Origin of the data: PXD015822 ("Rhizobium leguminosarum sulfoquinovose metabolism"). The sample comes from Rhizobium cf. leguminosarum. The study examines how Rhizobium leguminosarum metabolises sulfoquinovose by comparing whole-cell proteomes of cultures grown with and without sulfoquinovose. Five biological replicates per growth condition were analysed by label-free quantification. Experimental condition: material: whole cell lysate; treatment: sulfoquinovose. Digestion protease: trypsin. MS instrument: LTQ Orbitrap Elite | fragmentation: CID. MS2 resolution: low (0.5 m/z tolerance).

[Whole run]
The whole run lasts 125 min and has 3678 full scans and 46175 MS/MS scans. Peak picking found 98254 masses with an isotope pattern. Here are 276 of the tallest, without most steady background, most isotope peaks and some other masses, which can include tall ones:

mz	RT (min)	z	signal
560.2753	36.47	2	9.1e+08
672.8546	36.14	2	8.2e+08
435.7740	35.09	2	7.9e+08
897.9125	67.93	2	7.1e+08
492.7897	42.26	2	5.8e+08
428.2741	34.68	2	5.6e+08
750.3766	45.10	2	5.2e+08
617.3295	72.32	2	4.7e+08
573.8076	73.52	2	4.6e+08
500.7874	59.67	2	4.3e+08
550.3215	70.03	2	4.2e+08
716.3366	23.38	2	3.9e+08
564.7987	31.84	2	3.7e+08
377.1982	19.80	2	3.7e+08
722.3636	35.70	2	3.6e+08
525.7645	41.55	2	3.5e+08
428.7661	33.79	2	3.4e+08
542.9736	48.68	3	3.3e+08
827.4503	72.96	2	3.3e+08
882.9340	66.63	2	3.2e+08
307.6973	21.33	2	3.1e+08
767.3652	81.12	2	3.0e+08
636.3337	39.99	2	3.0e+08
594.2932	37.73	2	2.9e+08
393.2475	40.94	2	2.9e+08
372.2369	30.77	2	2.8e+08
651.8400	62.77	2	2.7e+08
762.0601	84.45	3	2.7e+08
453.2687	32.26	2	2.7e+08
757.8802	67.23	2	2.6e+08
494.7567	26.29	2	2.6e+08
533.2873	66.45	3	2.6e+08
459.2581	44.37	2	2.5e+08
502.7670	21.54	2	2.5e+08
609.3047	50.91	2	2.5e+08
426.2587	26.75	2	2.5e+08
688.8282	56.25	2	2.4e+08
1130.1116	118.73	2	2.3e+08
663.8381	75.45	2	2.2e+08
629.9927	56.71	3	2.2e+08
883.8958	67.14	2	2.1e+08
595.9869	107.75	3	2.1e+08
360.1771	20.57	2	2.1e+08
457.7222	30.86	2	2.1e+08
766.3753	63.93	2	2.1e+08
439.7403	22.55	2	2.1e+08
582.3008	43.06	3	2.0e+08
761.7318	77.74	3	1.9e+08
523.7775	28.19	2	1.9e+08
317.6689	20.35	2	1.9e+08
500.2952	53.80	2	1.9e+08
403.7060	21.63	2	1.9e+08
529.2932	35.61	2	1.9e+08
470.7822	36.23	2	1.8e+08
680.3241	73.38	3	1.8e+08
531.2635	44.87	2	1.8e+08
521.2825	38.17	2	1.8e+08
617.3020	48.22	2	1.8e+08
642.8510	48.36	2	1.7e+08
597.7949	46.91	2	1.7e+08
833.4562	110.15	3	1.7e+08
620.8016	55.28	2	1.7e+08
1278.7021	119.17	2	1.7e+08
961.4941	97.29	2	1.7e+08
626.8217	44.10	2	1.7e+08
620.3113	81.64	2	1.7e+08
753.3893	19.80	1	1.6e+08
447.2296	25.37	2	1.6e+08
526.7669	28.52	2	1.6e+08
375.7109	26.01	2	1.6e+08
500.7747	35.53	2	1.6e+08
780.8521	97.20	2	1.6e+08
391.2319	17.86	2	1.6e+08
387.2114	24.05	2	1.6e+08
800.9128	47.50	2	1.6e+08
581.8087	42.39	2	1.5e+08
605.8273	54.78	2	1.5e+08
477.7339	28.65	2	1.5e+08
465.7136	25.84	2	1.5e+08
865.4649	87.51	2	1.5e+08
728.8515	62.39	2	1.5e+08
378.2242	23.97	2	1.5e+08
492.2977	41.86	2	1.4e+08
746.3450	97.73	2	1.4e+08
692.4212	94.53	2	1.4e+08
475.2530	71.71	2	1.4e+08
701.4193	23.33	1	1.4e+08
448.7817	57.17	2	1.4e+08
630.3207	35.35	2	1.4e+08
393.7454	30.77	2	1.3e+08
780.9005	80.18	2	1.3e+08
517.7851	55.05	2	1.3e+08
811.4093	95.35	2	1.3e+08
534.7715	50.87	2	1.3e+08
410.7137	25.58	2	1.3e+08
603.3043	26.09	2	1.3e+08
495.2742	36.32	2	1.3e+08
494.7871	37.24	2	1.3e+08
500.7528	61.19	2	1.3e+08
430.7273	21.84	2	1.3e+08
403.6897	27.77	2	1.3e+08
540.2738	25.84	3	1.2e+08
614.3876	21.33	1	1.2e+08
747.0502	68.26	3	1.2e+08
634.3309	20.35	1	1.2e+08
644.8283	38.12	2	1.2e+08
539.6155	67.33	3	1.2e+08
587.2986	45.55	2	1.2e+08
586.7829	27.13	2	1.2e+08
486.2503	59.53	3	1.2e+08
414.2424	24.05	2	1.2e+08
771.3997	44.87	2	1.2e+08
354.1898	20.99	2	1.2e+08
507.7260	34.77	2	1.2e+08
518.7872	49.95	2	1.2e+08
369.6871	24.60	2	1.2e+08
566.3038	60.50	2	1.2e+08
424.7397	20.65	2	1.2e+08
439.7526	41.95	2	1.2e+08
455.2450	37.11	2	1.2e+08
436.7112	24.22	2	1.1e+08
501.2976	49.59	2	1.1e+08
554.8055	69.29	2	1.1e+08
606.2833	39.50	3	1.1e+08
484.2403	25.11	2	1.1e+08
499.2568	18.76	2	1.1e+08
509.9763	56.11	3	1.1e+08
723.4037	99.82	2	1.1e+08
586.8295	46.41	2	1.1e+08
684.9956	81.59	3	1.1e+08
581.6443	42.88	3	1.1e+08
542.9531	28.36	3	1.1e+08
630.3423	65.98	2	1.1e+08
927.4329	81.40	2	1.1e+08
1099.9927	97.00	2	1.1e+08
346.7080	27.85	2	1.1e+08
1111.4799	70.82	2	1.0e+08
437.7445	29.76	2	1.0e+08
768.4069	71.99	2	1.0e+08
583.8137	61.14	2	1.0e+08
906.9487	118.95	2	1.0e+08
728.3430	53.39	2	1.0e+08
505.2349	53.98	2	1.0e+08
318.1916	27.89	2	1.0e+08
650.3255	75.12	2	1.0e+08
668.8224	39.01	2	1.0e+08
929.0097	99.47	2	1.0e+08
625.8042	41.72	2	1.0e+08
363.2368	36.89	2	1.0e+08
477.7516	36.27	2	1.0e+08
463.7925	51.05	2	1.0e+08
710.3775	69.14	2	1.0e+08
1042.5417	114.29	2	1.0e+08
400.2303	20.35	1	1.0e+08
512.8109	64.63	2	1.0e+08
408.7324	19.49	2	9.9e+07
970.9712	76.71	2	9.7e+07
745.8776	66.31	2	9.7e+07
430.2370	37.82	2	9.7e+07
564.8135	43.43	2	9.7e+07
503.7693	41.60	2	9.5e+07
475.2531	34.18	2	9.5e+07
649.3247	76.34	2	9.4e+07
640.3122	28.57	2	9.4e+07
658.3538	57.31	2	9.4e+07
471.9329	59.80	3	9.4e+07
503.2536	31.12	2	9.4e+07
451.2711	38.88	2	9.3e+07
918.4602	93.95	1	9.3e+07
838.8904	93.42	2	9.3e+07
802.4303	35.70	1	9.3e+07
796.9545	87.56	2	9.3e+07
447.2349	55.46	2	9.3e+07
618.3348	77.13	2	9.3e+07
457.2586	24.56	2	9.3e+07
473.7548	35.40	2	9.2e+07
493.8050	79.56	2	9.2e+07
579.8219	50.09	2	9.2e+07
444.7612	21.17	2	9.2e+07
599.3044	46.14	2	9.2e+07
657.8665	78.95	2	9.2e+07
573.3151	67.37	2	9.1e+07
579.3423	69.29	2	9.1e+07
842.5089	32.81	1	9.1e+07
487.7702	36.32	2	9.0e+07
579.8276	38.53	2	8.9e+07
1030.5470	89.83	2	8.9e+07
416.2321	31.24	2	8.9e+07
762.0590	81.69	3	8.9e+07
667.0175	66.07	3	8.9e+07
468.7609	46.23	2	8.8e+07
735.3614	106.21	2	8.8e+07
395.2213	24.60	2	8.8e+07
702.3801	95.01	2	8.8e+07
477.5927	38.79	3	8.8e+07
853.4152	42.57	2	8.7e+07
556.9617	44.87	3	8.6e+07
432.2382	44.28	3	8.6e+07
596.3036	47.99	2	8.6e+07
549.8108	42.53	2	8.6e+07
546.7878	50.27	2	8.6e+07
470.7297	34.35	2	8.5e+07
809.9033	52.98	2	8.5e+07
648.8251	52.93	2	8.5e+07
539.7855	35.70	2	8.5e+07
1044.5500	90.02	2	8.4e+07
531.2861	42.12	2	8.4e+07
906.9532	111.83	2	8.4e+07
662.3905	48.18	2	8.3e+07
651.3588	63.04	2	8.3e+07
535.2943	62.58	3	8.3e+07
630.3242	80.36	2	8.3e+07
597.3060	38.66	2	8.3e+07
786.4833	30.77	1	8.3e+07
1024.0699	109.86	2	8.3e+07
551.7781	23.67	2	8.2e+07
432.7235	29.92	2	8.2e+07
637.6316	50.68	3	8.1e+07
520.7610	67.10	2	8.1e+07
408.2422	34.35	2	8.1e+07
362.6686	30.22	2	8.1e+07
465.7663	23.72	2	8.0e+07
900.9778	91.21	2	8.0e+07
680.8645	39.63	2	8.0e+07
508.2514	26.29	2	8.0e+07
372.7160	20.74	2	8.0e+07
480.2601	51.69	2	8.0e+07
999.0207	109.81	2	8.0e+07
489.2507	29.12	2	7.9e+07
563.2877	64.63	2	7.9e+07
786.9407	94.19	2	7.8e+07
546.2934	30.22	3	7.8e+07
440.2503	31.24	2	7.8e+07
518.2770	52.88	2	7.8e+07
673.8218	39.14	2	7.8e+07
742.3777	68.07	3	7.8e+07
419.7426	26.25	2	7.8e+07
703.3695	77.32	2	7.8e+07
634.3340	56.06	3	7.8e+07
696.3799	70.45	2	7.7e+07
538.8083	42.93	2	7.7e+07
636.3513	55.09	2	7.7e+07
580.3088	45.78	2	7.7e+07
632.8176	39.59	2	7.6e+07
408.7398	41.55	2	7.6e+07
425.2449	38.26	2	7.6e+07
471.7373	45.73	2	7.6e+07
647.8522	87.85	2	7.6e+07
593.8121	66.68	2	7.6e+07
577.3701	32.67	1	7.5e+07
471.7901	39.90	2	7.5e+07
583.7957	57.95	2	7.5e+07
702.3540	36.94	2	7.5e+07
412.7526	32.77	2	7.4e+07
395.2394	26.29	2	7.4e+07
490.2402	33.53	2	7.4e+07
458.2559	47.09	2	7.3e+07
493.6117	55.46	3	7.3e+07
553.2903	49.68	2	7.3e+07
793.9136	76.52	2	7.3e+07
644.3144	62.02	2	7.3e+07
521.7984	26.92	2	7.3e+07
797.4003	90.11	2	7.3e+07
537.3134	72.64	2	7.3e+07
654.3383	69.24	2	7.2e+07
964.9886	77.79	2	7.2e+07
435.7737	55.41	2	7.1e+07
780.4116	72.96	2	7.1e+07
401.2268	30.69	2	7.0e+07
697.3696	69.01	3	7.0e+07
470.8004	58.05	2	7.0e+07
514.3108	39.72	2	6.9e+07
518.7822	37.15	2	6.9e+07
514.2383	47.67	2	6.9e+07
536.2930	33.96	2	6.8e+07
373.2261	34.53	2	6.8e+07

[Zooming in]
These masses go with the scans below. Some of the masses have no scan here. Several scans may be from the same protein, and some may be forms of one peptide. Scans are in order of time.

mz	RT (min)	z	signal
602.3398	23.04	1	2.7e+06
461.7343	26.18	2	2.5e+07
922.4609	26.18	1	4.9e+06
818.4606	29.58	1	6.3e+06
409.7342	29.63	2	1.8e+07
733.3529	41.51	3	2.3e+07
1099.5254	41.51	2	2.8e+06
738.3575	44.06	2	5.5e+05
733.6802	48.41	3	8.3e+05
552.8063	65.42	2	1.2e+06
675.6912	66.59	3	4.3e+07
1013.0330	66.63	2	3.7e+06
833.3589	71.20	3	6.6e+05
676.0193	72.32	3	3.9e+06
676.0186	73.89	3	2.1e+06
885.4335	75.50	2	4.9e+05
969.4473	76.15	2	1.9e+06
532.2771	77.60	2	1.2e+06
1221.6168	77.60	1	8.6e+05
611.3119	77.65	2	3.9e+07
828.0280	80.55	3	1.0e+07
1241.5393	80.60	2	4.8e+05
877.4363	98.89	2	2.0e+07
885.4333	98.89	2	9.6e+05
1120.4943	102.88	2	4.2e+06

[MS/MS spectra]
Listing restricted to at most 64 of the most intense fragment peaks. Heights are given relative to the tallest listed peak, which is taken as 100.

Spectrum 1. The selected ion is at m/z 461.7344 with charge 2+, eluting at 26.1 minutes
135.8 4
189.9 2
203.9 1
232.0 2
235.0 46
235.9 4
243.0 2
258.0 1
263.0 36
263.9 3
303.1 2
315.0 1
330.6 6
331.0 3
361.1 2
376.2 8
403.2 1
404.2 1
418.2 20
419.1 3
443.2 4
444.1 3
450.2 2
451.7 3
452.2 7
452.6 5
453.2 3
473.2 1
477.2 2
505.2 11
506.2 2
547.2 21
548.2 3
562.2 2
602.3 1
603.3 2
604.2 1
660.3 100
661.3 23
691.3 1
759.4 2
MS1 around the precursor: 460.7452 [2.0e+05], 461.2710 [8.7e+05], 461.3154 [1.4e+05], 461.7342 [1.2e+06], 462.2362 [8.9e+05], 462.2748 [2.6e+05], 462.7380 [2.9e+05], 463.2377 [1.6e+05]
Top hit: YVLEGEGR, high
Protein: Enolase (eno, B5ZNA1, Rhizobium leguminosarum)
Assignments:
232.0 → y2
235.0 → a2
263.0 → b2
330.6 → y6++
361.1 → y3
376.2 → b3
418.2 → y4
419.1 → y4 isotope
452.6 → p-H2O++
477.2 → a4
505.2 → b4
506.2 → b4 isotope
547.2 → y5
548.2 → y5 isotope
562.2 → b5
660.3 → y6
661.3 → y6 isotope
691.3 → b6
759.4 → y7

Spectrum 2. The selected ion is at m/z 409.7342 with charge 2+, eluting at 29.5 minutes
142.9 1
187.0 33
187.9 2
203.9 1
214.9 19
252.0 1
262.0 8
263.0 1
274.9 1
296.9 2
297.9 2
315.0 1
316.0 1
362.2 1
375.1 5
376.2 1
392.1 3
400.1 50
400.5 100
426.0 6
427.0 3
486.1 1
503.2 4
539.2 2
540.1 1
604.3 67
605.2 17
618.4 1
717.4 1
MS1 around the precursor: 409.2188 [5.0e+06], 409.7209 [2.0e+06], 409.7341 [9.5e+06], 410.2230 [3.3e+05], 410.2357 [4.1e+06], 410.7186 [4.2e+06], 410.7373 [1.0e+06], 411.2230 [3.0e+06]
Top hit: TLTDLAGK, high
Protein: a variant or close relative of Enolase (eno, B5ZNA1, Rhizobium leguminosarum)
Assignments:
187.0 → a2
214.9 → b2
400.5 → p-H2O++
503.2 → y5
604.3 → y6
605.2 → y6 isotope

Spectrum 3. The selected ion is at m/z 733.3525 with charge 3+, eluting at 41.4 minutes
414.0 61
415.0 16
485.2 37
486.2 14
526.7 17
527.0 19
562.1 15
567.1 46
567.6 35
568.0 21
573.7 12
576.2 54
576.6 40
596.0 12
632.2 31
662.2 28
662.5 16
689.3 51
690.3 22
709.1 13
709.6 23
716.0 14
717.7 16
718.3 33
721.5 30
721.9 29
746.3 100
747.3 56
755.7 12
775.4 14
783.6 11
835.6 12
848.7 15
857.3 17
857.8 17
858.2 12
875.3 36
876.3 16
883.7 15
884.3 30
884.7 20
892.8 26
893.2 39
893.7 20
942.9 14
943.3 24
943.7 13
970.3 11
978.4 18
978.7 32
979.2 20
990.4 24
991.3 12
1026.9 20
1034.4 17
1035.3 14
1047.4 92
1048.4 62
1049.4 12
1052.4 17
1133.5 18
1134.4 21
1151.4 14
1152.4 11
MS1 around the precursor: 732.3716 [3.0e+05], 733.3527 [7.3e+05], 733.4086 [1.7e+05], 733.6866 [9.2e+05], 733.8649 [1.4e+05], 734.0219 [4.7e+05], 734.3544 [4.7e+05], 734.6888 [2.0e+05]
Top hit: ELASQGHNTNVGDEGGFAPGLK, high
Protein: a variant or close relative of Enolase (eno, B5ZNA1, Rhizobium leguminosarum)
Assignments:
414.0 → y4
415.0 → y4 isotope
485.2 → y5
486.2 → y5 isotope
526.7 → b10++
573.7 → y12++
576.2 → b11++
632.2 → y6
662.2 → b13++
689.3 → y7
690.3 → y7 isotope
717.7 → b14-H2O++
746.3 → y8
747.3 → y8 isotope
783.6 → b16++
835.6 → y17++
857.8 → b17++
875.3 → y9
876.3 → y9 isotope
893.2 → b18++
942.9 → y19++
978.7 → y20++
990.4 → y10
991.3 → y10 isotope
1034.4 → b10-H2O
1047.4 → y11
1048.4 → y11 isotope
1052.4 → b10
1133.5 → b11-H2O
1151.4 → b11
1152.4 → b11 isotope

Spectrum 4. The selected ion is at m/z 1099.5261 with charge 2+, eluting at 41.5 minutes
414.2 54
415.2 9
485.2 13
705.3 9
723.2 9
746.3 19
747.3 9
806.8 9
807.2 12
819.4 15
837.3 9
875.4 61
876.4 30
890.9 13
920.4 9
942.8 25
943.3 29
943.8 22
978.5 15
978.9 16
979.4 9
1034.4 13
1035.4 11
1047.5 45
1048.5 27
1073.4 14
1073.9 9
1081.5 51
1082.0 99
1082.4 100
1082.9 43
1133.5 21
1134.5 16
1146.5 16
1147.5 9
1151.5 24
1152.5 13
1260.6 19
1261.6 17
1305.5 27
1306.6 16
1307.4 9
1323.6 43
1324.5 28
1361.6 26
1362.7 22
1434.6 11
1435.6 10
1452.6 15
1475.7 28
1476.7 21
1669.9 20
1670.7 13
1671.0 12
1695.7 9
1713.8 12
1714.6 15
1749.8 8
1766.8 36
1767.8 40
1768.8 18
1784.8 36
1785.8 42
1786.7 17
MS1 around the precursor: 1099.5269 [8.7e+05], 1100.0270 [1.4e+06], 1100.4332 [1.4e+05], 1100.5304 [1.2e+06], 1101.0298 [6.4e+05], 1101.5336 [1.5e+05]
The same neutral mass as scan 3, at another charge and at about the same time. The peaks in common include that scan's b11, y4, y5, y8, y9, y11, y19++ and y20++.
Top hit: ELASQGHNTNVGDEGGFAPGLK, high
Protein: a variant or close relative of Enolase (eno, B5ZNA1, Rhizobium leguminosarum)
Assignments:
414.2 → y4
415.2 → y4 isotope
485.2 → y5
705.3 → b7-H2O
723.2 → b7
746.3 → y8
747.3 → y8 isotope
806.8 → y16++
819.4 → b8-H2O
837.3 → b8
875.4 → y9
876.4 → y9 isotope
920.4 → b9-H2O
942.8 → y19++
978.5 → y20++
1034.4 → b10-H2O
1047.5 → y11
1048.5 → y11 isotope
1133.5 → b11-H2O
1146.5 → y12
1147.5 → y12 isotope
1151.5 → b11
1152.5 → b11 isotope
1260.6 → y13
1261.6 → y13 isotope
1305.5 → b13-H2O
1323.6 → b13
1324.5 → b13 isotope
1361.6 → y14
1362.7 → y14 isotope
1434.6 → b14-H2O
1452.6 → b14
1475.7 → y15
1476.7 → y15 isotope
1669.9 → y17
1670.7 → y17 isotope
1695.7 → b17-H2O
1713.8 → b17
1714.6 → b17 isotope
1766.8 → b18-H2O
1767.8 → b18-H2O isotope
1784.8 → b18
1785.8 → b18 isotope

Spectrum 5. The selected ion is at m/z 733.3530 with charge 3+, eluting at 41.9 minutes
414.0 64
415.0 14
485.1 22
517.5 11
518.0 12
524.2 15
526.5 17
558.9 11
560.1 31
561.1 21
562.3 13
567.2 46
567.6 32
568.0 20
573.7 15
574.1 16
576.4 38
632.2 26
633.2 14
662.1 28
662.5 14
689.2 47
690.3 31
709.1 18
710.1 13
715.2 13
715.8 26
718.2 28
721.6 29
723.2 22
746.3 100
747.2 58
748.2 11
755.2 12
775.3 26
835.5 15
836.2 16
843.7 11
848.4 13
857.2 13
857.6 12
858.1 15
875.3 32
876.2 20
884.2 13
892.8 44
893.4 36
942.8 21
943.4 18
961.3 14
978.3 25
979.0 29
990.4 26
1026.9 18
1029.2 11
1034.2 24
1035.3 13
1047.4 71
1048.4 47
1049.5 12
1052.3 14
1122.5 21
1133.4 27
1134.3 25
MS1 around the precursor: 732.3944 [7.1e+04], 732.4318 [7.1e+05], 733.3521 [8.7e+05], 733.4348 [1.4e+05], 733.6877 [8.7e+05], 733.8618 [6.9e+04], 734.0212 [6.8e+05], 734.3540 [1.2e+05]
The same neutral mass as scan 4, in a different charge state and at about the same time. The peaks in common include that scan's b7, y4, y5, y8, y9, y11, y19++ and y20++.
Top hit: ELASQGHNTNVGDEGGFAPGLK, high
Protein: a variant or close relative of Enolase (eno, B5ZNA1, Rhizobium leguminosarum)
Assignments:
414.0 → y4
415.0 → y4 isotope
485.1 → y5
524.2 → y11++
567.2 → b11-H2O++
573.7 → y12++
576.4 → b11++
632.2 → y6
633.2 → y6 isotope
662.1 → b13++
689.2 → y7
723.2 → b7
746.3 → y8
747.2 → y8 isotope
755.2 → b15++
835.5 → y17++
848.4 → b17-H2O++
857.2 → b17++
875.3 → y9
876.2 → y9 isotope
892.8 → b18++
942.8 → y19++
978.3 → y20++
990.4 → y10
1047.4 → y11
1048.4 → y11 isotope
1052.3 → b10
1133.4 → b11-H2O

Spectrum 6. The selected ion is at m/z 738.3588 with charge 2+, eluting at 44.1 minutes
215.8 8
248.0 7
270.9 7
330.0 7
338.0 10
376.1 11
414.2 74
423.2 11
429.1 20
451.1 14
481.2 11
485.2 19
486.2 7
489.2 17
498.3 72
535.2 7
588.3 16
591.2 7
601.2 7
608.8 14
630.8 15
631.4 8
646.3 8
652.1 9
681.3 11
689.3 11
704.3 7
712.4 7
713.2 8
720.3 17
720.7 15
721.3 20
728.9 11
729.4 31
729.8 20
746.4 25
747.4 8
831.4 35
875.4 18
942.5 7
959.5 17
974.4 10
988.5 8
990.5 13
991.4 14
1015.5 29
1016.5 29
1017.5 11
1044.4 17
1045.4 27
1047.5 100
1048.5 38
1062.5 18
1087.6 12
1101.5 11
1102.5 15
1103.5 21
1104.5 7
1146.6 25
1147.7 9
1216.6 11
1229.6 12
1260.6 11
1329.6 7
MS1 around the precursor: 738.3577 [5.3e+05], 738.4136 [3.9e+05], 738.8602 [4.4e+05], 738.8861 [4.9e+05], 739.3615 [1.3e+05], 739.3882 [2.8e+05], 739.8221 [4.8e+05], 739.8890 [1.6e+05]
Compared with scan 3, this peptide measures about 722.33 Da lighter. Recurring here: scan 3's y4, y5, y7, y8, y9, y10 and y11. Shifted by that mass: scan 3's b10 to 330.0 (b3 here), b11 to 429.1 (b4 here).
Top hit: NTNVGDEGGFAPGLK, high
Protein: Enolase (eno, B5ZNA1, Rhizobium leguminosarum)
Assignments:
215.8 → b2
330.0 → b3
414.2 → y4
429.1 → b4
485.2 → y5
601.2 → b6
630.8 → y13++
681.3 → y14++
689.3 → y7
712.4 → b7-H2O
713.2 → b7-NH3
729.4 → p-H2O++
746.4 → y8
747.4 → y8 isotope
875.4 → y9
974.4 → b10-NH3
990.5 → y10
991.4 → b10
1044.4 → b11-H2O
1045.4 → b11-NH3
1047.5 → y11
1048.5 → y11 isotope
1062.5 → b11
1146.6 → y12
1147.7 → y12 isotope
1216.6 → b13
1260.6 → y13
1329.6 → b14

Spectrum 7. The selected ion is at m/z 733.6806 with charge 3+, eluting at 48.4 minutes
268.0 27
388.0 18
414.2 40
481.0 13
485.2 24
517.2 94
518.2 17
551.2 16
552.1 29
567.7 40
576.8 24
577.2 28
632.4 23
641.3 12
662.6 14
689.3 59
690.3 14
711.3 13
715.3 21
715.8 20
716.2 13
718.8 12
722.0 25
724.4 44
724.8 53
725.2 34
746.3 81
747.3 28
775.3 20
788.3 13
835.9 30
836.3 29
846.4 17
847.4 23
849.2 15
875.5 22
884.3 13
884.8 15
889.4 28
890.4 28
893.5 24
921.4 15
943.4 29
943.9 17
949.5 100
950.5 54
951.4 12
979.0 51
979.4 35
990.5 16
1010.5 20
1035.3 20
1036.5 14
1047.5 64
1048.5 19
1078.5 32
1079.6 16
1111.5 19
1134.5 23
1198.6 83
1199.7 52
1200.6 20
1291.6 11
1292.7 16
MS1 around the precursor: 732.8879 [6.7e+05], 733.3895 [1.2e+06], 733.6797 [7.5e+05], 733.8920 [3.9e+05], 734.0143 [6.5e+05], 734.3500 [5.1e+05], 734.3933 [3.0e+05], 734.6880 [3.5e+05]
Against scan 4, this peptide measures about 0.98 Da heavier. Recurring here: scan 4's y4, y5, y8, y9 and y11.
Top hit: ELASQGHN[Deamidated]TNVGDEGGFAPGLK, low; ELASQGHNTN[Deamidated]VGDEGGFAPGLK, very low; ELASQ[Deamidated]GHNTNVGDEGGFAPGLK, very low
The doubt is over which residue is modified.
Protein: a variant or close relative of Enolase (eno, B5ZNA1, Rhizobium leguminosarum)
Assignments, assuming the first:
414.2 → y4
485.2 → y5
567.7 → b11-H2O++
577.2 → b11++
632.4 → y6
689.3 → y7
690.3 → y7 isotope
746.3 → y8
747.3 → y8 isotope
775.3 → b16-H2O++
835.9 → y17++
875.5 → y9
884.3 → b18-H2O++
893.5 → b18++
921.4 → b9-H2O
943.4 → y19++
979.0 → y20++
990.5 → y10
1035.3 → b10-H2O or y21++
1047.5 → y11
1048.5 → y11 isotope

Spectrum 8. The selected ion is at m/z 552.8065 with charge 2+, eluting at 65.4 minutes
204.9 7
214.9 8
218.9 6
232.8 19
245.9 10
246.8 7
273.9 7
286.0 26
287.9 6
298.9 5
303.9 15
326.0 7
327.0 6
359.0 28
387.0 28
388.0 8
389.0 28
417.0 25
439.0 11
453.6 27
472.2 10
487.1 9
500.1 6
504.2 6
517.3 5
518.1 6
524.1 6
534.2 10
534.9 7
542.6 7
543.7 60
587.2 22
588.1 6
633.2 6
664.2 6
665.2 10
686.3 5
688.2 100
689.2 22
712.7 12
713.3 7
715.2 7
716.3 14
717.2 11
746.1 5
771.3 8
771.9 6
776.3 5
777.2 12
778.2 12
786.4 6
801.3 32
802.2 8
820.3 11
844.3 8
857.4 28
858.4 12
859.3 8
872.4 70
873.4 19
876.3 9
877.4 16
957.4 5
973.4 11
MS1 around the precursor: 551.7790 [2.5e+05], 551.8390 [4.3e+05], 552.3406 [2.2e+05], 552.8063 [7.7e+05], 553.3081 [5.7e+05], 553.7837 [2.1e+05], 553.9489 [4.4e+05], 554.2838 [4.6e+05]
Top hit: MTAITDIIAR, high
Protein: Enolase (eno, B5ZNA1, Rhizobium leguminosarum)
Assignments:
204.9 → a2
214.9 → b2-H2O
232.8 → b2
245.9 → y2
286.0 → b3-H2O
303.9 → b3
359.0 → y3
389.0 → a4
417.0 → b4
472.2 → y4
487.1 → y9++
500.1 → b5-H2O
518.1 → b5
543.7 → p-H2O++
587.2 → y5
588.1 → y5 isotope
633.2 → b6
688.2 → y6
689.2 → y6 isotope
746.1 → b7
801.3 → y7
802.2 → y7 isotope
859.3 → b8
872.4 → y8
873.4 → y8 isotope
973.4 → y9

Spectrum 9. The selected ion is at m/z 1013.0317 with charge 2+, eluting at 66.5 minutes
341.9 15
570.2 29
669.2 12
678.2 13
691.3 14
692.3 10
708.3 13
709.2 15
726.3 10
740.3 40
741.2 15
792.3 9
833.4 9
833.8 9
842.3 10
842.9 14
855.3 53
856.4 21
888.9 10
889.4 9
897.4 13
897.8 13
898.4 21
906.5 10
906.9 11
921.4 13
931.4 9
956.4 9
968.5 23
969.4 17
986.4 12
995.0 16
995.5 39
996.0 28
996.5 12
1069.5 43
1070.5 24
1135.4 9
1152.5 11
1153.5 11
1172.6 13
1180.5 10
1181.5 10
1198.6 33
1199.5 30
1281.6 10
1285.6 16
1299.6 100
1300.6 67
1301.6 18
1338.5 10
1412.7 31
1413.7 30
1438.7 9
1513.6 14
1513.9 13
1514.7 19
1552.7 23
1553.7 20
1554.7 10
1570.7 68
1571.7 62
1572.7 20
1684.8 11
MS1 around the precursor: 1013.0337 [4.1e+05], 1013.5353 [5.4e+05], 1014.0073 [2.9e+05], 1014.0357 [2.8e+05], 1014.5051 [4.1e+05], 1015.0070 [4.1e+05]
Top hit: VNQIGTLTETLDAVNTAHK, high
Protein: a variant or close relative of Enolase (eno, B5ZNA1, Rhizobium leguminosarum)
Assignments:
570.2 → y5
669.2 → y6
708.3 → b7-H2O
726.3 → b7
740.3 → y7
741.2 → y7 isotope
842.3 → y16++
855.3 → y8
856.4 → y8 isotope
906.5 → y17++
956.4 → b9
968.5 → y9
969.4 → y9 isotope
1069.5 → y10
1070.5 → y10 isotope
1152.5 → b11-H2O
1153.5 → b11-NH3
1198.6 → y11
1199.5 → y11 isotope
1281.6 → y12-H2O
1285.6 → b12
1299.6 → y12
1300.6 → y12 isotope
1412.7 → y13
1413.7 → y13 isotope
1438.7 → b14-NH3
1513.6 → y14
1552.7 → b15-NH3 or y15-H2O
1570.7 → y15
1571.7 → y15 isotope

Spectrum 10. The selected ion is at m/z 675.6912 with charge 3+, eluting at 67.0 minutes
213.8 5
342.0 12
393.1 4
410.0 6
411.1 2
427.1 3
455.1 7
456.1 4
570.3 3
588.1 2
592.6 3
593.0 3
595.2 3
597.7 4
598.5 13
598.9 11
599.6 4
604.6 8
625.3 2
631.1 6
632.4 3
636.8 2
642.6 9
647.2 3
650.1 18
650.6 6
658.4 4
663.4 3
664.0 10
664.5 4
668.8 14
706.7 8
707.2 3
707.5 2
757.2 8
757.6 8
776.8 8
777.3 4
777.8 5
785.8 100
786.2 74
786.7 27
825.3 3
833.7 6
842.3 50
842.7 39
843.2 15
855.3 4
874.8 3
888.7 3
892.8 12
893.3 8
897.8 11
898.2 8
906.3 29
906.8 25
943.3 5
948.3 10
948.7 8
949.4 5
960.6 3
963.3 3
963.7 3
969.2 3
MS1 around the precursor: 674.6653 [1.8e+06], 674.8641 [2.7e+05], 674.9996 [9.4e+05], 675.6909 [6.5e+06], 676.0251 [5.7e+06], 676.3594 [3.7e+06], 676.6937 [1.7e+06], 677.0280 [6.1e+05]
The same neutral mass as scan 9, in a different charge state and at about the same time. Shared peaks include that scan's y5, y8, y16++ and y17++.
Top hit: VNQIGTLTETLDAVNTAHK, high
Protein: a variant or close relative of Enolase (eno, B5ZNA1, Rhizobium leguminosarum)
Assignments:
342.0 → b3
570.3 → y5
650.1 → y12++
757.6 → y14++
786.2 → y15++
842.3 → y16++
855.3 → y8
906.3 → y17++
963.7 → y18++

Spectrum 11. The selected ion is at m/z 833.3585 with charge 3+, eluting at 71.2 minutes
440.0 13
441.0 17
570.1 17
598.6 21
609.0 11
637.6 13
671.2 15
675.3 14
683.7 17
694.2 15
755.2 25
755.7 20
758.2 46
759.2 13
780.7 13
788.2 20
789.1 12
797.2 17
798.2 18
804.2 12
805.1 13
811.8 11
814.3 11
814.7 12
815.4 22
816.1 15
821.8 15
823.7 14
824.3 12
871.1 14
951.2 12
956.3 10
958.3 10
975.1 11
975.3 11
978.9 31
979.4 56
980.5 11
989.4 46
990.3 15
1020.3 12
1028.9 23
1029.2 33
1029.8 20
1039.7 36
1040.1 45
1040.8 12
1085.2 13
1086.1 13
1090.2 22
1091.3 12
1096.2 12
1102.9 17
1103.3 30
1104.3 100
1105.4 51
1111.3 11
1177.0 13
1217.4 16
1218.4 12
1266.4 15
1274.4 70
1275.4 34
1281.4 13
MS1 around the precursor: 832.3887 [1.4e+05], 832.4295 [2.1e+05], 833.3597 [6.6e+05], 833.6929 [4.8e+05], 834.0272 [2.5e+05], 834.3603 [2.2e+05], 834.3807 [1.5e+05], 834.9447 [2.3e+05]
Top hit: AGYKPGDDM[Oxidation]C[Carbamidomethyl]LGLDC[Carbamidomethyl]ASTEFFK, high
Protein: Enolase (eno, B5ZNA1, Rhizobium leguminosarum)
Assignments:
441.0 → y3
570.1 → y4
637.6 → y11++
671.2 → y5
694.2 → y12++
755.2 → b14++
758.2 → y6
759.2 → y6 isotope
804.2 → b8
951.2 → b9
989.4 → y8
990.3 → y8 isotope
1020.3 → b19-H2O++
1029.2 → b19++
1040.1 → y18++
1103.3 → b20++
1104.3 → y9
1105.4 → y9 isotope
1111.3 → b10
1217.4 → y10
1218.4 → y10 isotope
1274.4 → y11
1275.4 → y11 isotope
1281.4 → b12

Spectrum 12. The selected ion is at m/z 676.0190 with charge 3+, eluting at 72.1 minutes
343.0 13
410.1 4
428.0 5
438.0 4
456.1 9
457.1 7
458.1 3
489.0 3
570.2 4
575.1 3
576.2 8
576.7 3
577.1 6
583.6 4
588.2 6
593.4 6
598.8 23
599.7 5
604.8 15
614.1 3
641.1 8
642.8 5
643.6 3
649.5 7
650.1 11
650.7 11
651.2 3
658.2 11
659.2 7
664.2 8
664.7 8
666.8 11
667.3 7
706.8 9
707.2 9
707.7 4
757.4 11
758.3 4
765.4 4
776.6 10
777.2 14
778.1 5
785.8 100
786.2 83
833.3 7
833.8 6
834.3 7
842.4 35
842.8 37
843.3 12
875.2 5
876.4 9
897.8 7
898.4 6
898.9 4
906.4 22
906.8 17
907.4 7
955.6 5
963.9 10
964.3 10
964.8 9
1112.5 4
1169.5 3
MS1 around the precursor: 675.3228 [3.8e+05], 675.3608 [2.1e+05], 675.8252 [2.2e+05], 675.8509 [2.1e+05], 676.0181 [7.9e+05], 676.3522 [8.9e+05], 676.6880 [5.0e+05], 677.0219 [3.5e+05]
Compared with scan 10, the neutral mass is about 0.98 Da heavier. Shared peaks include that scan's y5, y12++, y14++, y16++ and y17++.
Top hit: VN[Deamidated]QIGTLTETLDAVNTAHK, fairly high; VNQ[Deamidated]IGTLTETLDAVNTAHK, very low
The doubt is over which residue is modified.
Protein: a variant or close relative of Enolase (eno, B5ZNA1, Rhizobium leguminosarum)
Assignments, assuming the first:
343.0 → b3
456.1 → y4 or b4
570.2 → y5
604.8 → y17+++
614.1 → b6
650.1 → y12++
706.8 → y13++
757.4 → y14++
785.8 → y15++ or b15++
842.8 → y16++
906.4 → y17++
964.3 → y18++

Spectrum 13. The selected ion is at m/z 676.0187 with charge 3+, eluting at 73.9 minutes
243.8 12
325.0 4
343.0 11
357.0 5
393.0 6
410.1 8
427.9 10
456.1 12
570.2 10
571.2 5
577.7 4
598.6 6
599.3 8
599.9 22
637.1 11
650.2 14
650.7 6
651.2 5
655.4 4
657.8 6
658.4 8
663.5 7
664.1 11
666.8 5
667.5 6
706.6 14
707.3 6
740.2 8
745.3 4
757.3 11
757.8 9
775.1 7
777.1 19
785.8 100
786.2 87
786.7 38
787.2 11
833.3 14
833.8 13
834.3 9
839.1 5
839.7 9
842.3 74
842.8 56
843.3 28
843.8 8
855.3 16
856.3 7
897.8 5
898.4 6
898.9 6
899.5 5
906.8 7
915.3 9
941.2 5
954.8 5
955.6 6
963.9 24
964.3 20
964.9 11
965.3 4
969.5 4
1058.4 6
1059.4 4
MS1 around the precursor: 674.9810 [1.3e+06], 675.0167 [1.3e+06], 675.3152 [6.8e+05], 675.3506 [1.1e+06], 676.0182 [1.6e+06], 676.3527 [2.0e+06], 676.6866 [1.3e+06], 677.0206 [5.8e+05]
The same precursor as scan 12, but 2 min later. Recurring here: that scan's b3, y5, y12++, y13++, y14++, y16++ and y18++.
Top hit: VN[Deamidated]QIGTLTETLDAVNTAHK, medium; VNQ[Deamidated]IGTLTETLDAVNTAHK, very low; VNQIGTLTETLDAVN[Deamidated]TAHK, very low
The doubt is over which residue is modified.
Protein: a variant or close relative of Enolase (eno, B5ZNA1, Rhizobium leguminosarum)
Assignments, assuming the first:
325.0 → b3-H2O
343.0 → b3
456.1 → y4 or b4
570.2 → y5
599.9 → y11++
650.2 → y12++
706.6 → y13++
740.2 → y7
757.3 → y14++
785.8 → y15++ or b15++
833.3 → y16-H2O++
842.3 → y16++
855.3 → y8
856.3 → y8 isotope
963.9 → y18++
1058.4 → b10
1059.4 → b10 isotope

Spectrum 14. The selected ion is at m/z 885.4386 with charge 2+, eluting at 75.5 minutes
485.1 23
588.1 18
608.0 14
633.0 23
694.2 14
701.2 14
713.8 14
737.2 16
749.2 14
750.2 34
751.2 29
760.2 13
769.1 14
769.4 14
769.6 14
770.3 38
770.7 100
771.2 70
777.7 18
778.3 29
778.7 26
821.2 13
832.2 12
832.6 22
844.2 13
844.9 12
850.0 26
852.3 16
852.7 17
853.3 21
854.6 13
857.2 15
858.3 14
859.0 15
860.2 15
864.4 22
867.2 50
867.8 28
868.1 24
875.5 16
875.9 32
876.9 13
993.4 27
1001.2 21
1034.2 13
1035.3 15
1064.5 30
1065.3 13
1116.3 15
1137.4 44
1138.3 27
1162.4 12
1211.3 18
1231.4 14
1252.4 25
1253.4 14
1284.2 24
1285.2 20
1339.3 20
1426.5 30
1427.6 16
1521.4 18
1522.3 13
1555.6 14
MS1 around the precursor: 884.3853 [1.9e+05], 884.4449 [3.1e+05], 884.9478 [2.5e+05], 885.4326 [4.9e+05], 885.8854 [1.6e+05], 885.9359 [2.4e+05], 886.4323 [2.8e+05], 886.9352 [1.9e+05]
Top hit: TLESGAM[Oxidation]AEYLAELAGK, fairly high
Protein: a variant or close relative of Enolase (eno, B5ZNA1, Rhizobium leguminosarum)
Assignments:
588.1 → y6
701.2 → y7
713.8 → y14++
778.3 → y15++
864.4 → y8
875.9 → p-H2O++
993.4 → y9
1064.5 → y10
1211.3 → y11
1426.5 → y14
1427.6 → y14 isotope
1555.6 → y15

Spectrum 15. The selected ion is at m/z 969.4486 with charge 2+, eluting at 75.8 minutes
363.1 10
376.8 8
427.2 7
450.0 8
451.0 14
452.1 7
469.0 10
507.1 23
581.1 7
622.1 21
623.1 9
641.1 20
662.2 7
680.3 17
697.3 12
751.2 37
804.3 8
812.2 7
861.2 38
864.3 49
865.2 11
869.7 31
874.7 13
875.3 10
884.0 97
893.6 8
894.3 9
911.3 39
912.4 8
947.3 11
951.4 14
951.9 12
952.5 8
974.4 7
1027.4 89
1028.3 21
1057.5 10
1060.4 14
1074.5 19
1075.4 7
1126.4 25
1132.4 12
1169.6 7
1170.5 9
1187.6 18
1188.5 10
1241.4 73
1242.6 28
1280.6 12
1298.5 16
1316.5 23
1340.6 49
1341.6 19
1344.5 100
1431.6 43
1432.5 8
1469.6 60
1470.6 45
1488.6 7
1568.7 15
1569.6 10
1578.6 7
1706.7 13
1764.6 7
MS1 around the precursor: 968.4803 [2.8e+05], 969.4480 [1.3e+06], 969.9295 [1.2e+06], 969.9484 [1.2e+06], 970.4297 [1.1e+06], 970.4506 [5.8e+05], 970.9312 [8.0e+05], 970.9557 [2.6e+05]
Top hit: GNPTVEVDVYLEDGSMGR, high
Protein: Enolase (eno, B5ZNA1, Rhizobium leguminosarum)
Assignments:
363.1 → y3
450.0 → y4
451.0 → b5-H2O
469.0 → b5
507.1 → y5
581.1 → b6-NH3
622.1 → y6
623.1 → y6 isotope
680.3 → b7-NH3
697.3 → b7
751.2 → y7
812.2 → b8
864.3 → y8
865.2 → y8 isotope
884.0 → y16++
894.3 → b9-NH3
911.3 → b9
912.4 → b9 isotope
1027.4 → y9
1028.3 → y9 isotope
1057.5 → b10-NH3
1074.5 → b10
1075.4 → b10 isotope
1126.4 → y10
1169.6 → b11-H2O
1170.5 → b11-NH3
1187.6 → b11
1188.5 → b11 isotope
1241.4 → y11
1242.6 → y11 isotope
1298.5 → b12-H2O
1316.5 → b12
1340.6 → y12
1341.6 → y12 isotope
1431.6 → b13
1432.5 → b13 isotope
1469.6 → y13
1470.6 → y13 isotope
1488.6 → b14
1568.7 → y14
1569.6 → y14 isotope
1706.7 → b16

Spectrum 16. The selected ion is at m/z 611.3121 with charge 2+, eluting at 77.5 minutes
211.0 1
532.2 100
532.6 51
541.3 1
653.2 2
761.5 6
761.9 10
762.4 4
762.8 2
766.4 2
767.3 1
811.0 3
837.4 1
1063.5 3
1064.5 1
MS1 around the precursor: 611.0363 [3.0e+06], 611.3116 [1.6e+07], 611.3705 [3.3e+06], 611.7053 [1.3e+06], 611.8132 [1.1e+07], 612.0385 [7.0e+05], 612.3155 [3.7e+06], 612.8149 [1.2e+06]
Top hit: SAPEALDFIMK, fairly high
Protein: Enolase (eno, B5ZNA1, Rhizobium leguminosarum)
Assignments:
532.2 → y9++
653.2 → y5
766.4 → y6
767.3 → y6 isotope
837.4 → y7
1063.5 → y9
1064.5 → y9 isotope

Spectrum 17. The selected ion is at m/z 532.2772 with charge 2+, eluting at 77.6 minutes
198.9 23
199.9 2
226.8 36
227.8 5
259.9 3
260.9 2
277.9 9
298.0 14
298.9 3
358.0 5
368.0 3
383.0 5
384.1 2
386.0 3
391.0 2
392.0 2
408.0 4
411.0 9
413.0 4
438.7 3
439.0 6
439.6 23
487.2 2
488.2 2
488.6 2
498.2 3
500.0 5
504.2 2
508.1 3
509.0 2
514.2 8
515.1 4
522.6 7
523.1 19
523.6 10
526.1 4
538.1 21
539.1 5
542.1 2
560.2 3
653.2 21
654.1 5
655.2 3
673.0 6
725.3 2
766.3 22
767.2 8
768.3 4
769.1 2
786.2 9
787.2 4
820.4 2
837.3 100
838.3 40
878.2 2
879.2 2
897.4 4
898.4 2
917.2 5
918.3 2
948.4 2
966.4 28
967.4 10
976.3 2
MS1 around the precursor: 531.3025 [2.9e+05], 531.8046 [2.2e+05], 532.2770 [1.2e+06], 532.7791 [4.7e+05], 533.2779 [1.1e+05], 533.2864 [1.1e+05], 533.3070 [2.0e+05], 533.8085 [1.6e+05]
Compared with scan 16, the neutral mass is about 158.07 Da lighter. The peaks in common include scan 16's y5, y6 and y7.
Top hit: PEALDFIMK, high
Protein: Enolase (eno, B5ZNA1, Rhizobium leguminosarum)
Assignments:
198.9 → a2
226.8 → b2
259.9 → y2-H2O
277.9 → y2
298.0 → b3
383.0 → a4
391.0 → y3
411.0 → b4
508.1 → b5-H2O
523.1 → p-H2O++
526.1 → b5
538.1 → y4
539.1 → y4 isotope
653.2 → y5
654.1 → y5 isotope
673.0 → b6
766.3 → y6
767.2 → y6 isotope
786.2 → b7
787.2 → b7 isotope
837.3 → y7
838.3 → y7 isotope
917.2 → b8
918.3 → b8 isotope
948.4 → y8-H2O
966.4 → y8
967.4 → y8 isotope

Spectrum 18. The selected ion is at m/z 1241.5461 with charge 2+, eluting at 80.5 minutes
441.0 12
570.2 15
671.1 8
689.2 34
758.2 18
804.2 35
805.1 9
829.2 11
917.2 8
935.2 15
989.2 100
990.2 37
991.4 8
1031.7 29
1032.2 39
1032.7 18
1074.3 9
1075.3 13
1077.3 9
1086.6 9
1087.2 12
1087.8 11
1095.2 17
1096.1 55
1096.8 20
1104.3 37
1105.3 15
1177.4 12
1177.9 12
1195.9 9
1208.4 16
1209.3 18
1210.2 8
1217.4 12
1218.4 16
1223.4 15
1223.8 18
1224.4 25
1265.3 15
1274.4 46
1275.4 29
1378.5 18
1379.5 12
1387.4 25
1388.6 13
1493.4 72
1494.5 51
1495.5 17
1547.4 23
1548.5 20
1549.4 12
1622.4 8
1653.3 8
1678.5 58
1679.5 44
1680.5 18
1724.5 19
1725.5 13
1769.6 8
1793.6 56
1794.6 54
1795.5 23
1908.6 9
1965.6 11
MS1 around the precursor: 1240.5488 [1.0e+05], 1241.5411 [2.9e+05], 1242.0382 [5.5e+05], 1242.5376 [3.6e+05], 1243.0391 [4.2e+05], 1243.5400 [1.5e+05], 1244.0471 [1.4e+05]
Relative to scan 11, the neutral mass is about 15.98 Da lighter. The peaks in common include scan 11's b8, y3, y4, y6, y8, y9, y10 and y11. Moved by the same mass, divided by the ion's charge: that scan's b9 to 935.2, b10 to 1095.2, b12 to 1265.3, y18++ to 1032.2.
Top hit: AGYKPGDDMC[Carbamidomethyl]LGLDC[Carbamidomethyl]ASTEFFK, fairly high
Protein: Enolase (eno, B5ZNA1, Rhizobium leguminosarum)
Assignments:
441.0 → y3
570.2 → y4
689.2 → b7
758.2 → y6
804.2 → b8
805.1 → b8 isotope
829.2 → y7
917.2 → b9-H2O
935.2 → b9
989.2 → y8
990.2 → y8 isotope
1032.2 → y18++
1077.3 → b10-H2O
1095.2 → b10
1096.1 → y19++
1104.3 → y9
1105.3 → y9 isotope
1177.4 → y20++
1208.4 → b11
1217.4 → y10
1265.3 → b12
1274.4 → y11
1275.4 → y11 isotope
1378.5 → b13
1379.5 → b13 isotope
1387.4 → y12
1388.6 → y12 isotope
1493.4 → b14
1494.5 → b14 isotope
1547.4 → y13
1548.5 → y13 isotope
1653.3 → b15
1678.5 → y14
1679.5 → y14 isotope
1724.5 → b16
1725.5 → b16 isotope
1793.6 → y15
1794.6 → y15 isotope
1908.6 → y16
1965.6 → y17

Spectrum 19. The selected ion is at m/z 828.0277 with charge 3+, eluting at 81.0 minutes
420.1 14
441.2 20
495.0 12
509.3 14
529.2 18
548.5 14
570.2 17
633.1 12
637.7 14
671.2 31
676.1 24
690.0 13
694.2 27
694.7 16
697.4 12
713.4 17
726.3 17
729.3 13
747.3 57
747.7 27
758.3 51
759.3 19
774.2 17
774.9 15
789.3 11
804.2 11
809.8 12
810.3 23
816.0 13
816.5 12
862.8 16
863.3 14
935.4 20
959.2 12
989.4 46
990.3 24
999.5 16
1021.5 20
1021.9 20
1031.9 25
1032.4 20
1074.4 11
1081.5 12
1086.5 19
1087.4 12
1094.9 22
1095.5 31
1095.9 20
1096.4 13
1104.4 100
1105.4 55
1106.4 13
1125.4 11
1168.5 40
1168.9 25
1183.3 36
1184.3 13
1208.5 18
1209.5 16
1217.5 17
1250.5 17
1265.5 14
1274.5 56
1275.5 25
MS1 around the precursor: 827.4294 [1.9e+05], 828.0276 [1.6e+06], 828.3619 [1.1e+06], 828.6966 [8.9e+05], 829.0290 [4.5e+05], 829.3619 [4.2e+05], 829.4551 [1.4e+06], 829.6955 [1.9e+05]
Same neutral mass as scan 18, at another charge. The peaks in common include that scan's y3, y4, y6, y8, y9, y10, y11 and y18++.
Top hit: AGYKPGDDMC[Carbamidomethyl]LGLDC[Carbamidomethyl]ASTEFFK, high
Protein: Enolase (eno, B5ZNA1, Rhizobium leguminosarum)
Assignments:
420.1 → b4
441.2 → y3
570.2 → y4
633.1 → b12++
637.7 → y11++
671.2 → y5
690.0 → b13++
694.2 → y12++
747.3 → b14++
758.3 → y6
759.3 → y6 isotope
774.2 → y13++
804.2 → b8
862.8 → b16++
935.4 → b9
989.4 → y8
990.3 → y8 isotope
1021.5 → b19++
1031.9 → y18++
1094.9 → b20++
1104.4 → y9
1105.4 → y9 isotope
1168.5 → b21++
1208.5 → b11
1209.5 → b11 isotope
1217.5 → y10
1265.5 → b12
1274.5 → y11
1275.5 → y11 isotope

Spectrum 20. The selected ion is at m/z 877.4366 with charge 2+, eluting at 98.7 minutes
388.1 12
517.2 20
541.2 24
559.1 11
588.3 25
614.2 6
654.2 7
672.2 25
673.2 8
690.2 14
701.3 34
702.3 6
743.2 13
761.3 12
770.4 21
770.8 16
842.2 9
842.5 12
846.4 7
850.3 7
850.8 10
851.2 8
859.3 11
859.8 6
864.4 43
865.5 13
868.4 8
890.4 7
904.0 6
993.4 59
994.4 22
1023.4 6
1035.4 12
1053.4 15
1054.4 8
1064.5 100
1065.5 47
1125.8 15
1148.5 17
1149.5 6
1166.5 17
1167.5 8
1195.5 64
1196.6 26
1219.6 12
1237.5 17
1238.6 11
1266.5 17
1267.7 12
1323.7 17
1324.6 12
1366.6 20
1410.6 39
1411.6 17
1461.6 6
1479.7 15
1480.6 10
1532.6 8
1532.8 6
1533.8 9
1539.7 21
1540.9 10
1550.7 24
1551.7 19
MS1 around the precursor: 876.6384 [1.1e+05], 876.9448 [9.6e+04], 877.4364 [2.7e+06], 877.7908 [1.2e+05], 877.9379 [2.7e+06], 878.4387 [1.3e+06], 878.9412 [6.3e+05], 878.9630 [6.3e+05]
Against scan 14, this peptide measures about 16.00 Da lighter. Shared peaks include scan 14's y6, y7, y8, y9 and y10. Moved by the same mass, divided by the ion's charge: scan 14's y11 to 1195.5, y14 to 1410.6, y15 to 1539.7, y15++ to 770.4.
Top hit: TLESGAMAEYLAELAGK, high
Protein: a variant or close relative of Enolase (eno, B5ZNA1, Rhizobium leguminosarum)
Assignments:
388.1 → y4
517.2 → y5
541.2 → b6-H2O
559.1 → b6
588.3 → y6
672.2 → b7-H2O
673.2 → b7-H2O isotope
690.2 → b7
701.3 → y7
702.3 → y7 isotope
743.2 → b8-H2O
761.3 → b8
770.4 → y15++
846.4 → y8-H2O
864.4 → y8
865.5 → y8 isotope
868.4 → p-H2O++
890.4 → b9
993.4 → y9
994.4 → y9 isotope
1035.4 → b10-H2O
1053.4 → b10
1054.4 → b10 isotope
1064.5 → y10
1065.5 → y10 isotope
1148.5 → b11-H2O
1149.5 → b11-H2O isotope
1166.5 → b11
1167.5 → b11 isotope
1195.5 → y11
1196.6 → y11 isotope
1237.5 → b12
1238.6 → b12 isotope
1266.5 → y12
1267.7 → y12 isotope
1323.7 → y13
1324.6 → y13 isotope
1366.6 → b13
1410.6 → y14
1411.6 → y14 isotope
1461.6 → b14-H2O
1479.7 → b14
1480.6 → b14 isotope
1532.6 → b15-H2O
1539.7 → y15
1540.9 → y15 isotope
1550.7 → b15
1551.7 → b15 isotope

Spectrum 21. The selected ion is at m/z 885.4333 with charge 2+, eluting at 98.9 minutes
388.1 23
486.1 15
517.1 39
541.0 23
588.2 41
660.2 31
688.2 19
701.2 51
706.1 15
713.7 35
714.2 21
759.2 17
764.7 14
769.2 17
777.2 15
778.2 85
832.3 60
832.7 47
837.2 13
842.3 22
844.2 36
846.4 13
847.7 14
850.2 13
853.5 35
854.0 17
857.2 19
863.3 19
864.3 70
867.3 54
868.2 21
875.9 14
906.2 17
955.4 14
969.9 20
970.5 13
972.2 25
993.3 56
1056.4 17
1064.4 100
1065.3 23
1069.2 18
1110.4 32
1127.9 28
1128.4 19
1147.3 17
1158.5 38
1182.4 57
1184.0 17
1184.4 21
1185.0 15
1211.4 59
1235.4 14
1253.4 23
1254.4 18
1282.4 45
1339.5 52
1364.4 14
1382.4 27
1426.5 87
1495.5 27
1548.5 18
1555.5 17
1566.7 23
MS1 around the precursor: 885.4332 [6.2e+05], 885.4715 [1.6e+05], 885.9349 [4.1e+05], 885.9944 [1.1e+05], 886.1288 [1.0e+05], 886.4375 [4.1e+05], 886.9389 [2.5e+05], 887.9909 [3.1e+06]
Same precursor as scan 14, but 23 min later. Shared peaks include that scan's y8, y9, y10, y11, y14, y14++, y15 and y15++.
Top hit: TLESGAM[Oxidation]AEYLAELAGK, high
Protein: a variant or close relative of Enolase (eno, B5ZNA1, Rhizobium leguminosarum)
Assignments:
388.1 → y4
517.1 → y5
541.0 → b6-H2O
588.2 → y6
688.2 → b7-H2O
701.2 → y7
706.1 → b7
713.7 → y14++
759.2 → b8-H2O
777.2 → b8
778.2 → y15++
864.3 → y8
906.2 → b9
993.3 → y9
1064.4 → y10
1065.3 → y10 isotope
1069.2 → b10
1182.4 → b11
1211.4 → y11
1235.4 → b12-H2O
1253.4 → b12
1254.4 → b12 isotope
1282.4 → y12
1339.5 → y13
1364.4 → b13-H2O
1382.4 → b13
1426.5 → y14
1495.5 → b14
1548.5 → b15-H2O
1555.5 → y15
1566.7 → b15

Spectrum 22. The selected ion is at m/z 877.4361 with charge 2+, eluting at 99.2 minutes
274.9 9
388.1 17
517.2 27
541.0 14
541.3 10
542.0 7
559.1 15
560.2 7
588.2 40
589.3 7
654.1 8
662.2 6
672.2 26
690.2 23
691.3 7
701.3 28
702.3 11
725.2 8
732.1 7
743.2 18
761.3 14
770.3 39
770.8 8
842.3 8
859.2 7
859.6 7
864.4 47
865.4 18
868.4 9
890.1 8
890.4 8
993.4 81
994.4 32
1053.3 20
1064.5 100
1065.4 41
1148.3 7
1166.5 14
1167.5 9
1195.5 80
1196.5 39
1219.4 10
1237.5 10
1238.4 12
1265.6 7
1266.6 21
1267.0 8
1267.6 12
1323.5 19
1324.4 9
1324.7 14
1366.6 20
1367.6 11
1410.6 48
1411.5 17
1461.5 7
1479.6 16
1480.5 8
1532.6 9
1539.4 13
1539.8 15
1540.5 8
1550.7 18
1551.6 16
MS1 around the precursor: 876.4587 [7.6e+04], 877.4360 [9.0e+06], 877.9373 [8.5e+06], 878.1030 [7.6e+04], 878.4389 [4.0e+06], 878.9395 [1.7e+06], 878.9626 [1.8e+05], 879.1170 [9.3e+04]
Same precursor as scan 20. The peaks in common include scan 20's y8, y9, y10, y11, y12, y13, y14 and y15++.
Top hit: TLESGAMAEYLAELAGK, high
Protein: a variant or close relative of Enolase (eno, B5ZNA1, Rhizobium leguminosarum)
Assignments:
274.9 → y3
388.1 → y4
517.2 → y5
559.1 → b6
560.2 → b6 isotope
588.2 → y6
589.3 → y6 isotope
672.2 → b7-H2O
690.2 → b7
691.3 → b7 isotope
701.3 → y7
702.3 → y7 isotope
743.2 → b8-H2O
761.3 → b8
770.3 → y15++
864.4 → y8
865.4 → y8 isotope
868.4 → p-H2O++
890.4 → b9
993.4 → y9
994.4 → y9 isotope
1053.3 → b10
1064.5 → y10
1065.4 → y10 isotope
1148.3 → b11-H2O
1166.5 → b11
1167.5 → b11 isotope
1195.5 → y11
1196.5 → y11 isotope
1219.4 → b12-H2O
1237.5 → b12
1266.6 → y12
1323.5 → y13
1324.4 → y13 isotope
1366.6 → b13
1367.6 → b13 isotope
1410.6 → y14
1411.5 → y14 isotope
1461.5 → b14-H2O
1479.6 → b14
1480.5 → b14 isotope
1532.6 → b15-H2O
1550.7 → b15
1551.6 → b15 isotope

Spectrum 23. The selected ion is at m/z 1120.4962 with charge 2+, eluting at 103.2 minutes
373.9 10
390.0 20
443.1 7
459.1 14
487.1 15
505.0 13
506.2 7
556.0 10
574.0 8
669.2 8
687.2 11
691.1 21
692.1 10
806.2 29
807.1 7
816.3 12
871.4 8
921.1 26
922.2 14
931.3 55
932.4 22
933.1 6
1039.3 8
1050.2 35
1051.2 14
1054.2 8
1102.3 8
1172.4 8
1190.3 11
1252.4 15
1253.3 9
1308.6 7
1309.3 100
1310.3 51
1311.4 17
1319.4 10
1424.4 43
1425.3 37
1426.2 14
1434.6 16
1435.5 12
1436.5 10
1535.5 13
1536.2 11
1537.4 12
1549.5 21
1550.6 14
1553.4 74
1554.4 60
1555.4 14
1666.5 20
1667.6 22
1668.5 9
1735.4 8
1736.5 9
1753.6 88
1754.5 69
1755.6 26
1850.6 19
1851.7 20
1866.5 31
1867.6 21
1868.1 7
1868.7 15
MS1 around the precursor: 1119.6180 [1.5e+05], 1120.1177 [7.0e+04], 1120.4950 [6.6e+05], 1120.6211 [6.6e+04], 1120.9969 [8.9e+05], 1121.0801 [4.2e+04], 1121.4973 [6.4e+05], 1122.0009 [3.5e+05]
Top hit: YPIISIEDGMAEDDWDGWK, high
Protein: Enolase (eno, B5ZNA1, Rhizobium leguminosarum)
Assignments:
373.9 → b3
390.0 → y3
459.1 → a4
487.1 → b4
505.0 → y4
556.0 → b5-H2O
574.0 → b5
669.2 → b6-H2O
687.2 → b6
691.1 → y5
692.1 → y5 isotope
806.2 → y6
807.1 → y6 isotope
816.3 → b7
921.1 → y7
922.2 → y7 isotope
931.3 → b8
932.4 → b8 isotope
1039.3 → y18++
1050.2 → y8
1051.2 → y8 isotope
1172.4 → b11-H2O
1190.3 → b11
1252.4 → y10
1253.3 → y10 isotope
1309.3 → y11
1310.3 → y11 isotope
1319.4 → b12
1424.4 → y12
1425.3 → y12 isotope
1434.6 → b13
1435.5 → b13 isotope
1535.5 → y13-H2O
1549.5 → b14
1550.6 → b14 isotope
1553.4 → y13
1554.4 → y13 isotope
1666.5 → y14
1667.6 → y14 isotope
1735.4 → y15-H2O
1736.5 → y15-NH3
1753.6 → y15
1754.5 → y15 isotope
1850.6 → b16
1851.7 → b16 isotope
1866.5 → y16
1867.6 → y16 isotope

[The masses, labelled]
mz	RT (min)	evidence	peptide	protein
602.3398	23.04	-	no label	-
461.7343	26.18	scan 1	YVLEGEGR	eno
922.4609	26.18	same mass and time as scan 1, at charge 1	YVLEGEGR	eno
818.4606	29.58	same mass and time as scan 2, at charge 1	TLTDLAGK	a variant or close relative of eno
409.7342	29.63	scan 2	TLTDLAGK	a variant or close relative of eno
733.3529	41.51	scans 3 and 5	ELASQGHNTNVGDEGGFAPGLK	a variant or close relative of eno
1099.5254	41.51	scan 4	ELASQGHNTNVGDEGGFAPGLK	a variant or close relative of eno
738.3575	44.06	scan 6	NTNVGDEGGFAPGLK	eno
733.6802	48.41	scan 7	ELASQGHN[Deamidated]TNVGDEGGFAPGLK (site uncertain)	a variant or close relative of eno
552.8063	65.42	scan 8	MTAITDIIAR	eno
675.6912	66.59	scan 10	VNQIGTLTETLDAVNTAHK	a variant or close relative of eno
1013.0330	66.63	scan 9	VNQIGTLTETLDAVNTAHK	a variant or close relative of eno
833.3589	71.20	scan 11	AGYKPGDDM[Oxidation]C[Carbamidomethyl]LGLDC[Carbamidomethyl]ASTEFFK	eno
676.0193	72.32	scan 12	VN[Deamidated]QIGTLTETLDAVNTAHK (site uncertain)	a variant or close relative of eno
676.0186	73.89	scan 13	VN[Deamidated]QIGTLTETLDAVNTAHK (site uncertain)	a variant or close relative of eno
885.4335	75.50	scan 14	TLESGAM[Oxidation]AEYLAELAGK	a variant or close relative of eno
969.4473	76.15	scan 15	GNPTVEVDVYLEDGSMGR	eno
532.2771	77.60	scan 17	PEALDFIMK	eno
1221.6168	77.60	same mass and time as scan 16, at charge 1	SAPEALDFIMK	eno
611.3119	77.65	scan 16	SAPEALDFIMK	eno
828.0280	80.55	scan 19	AGYKPGDDMC[Carbamidomethyl]LGLDC[Carbamidomethyl]ASTEFFK	eno
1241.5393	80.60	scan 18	AGYKPGDDMC[Carbamidomethyl]LGLDC[Carbamidomethyl]ASTEFFK	eno
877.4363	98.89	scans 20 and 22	TLESGAMAEYLAELAGK	a variant or close relative of eno
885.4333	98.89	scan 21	TLESGAM[Oxidation]AEYLAELAGK	a variant or close relative of eno
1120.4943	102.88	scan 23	YPIISIEDGMAEDDWDGWK	eno

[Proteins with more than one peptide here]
- Scans 1, 2, 3, 4, 5, 6, 7, 8, 9, 10, 11, 12, 13, 14, 15, 16, 17, 18, 19, 20, 21, 22 and 23: 12 peptides of Enolase (eno, B5ZNA1, Rhizobium leguminosarum) or of its close relatives.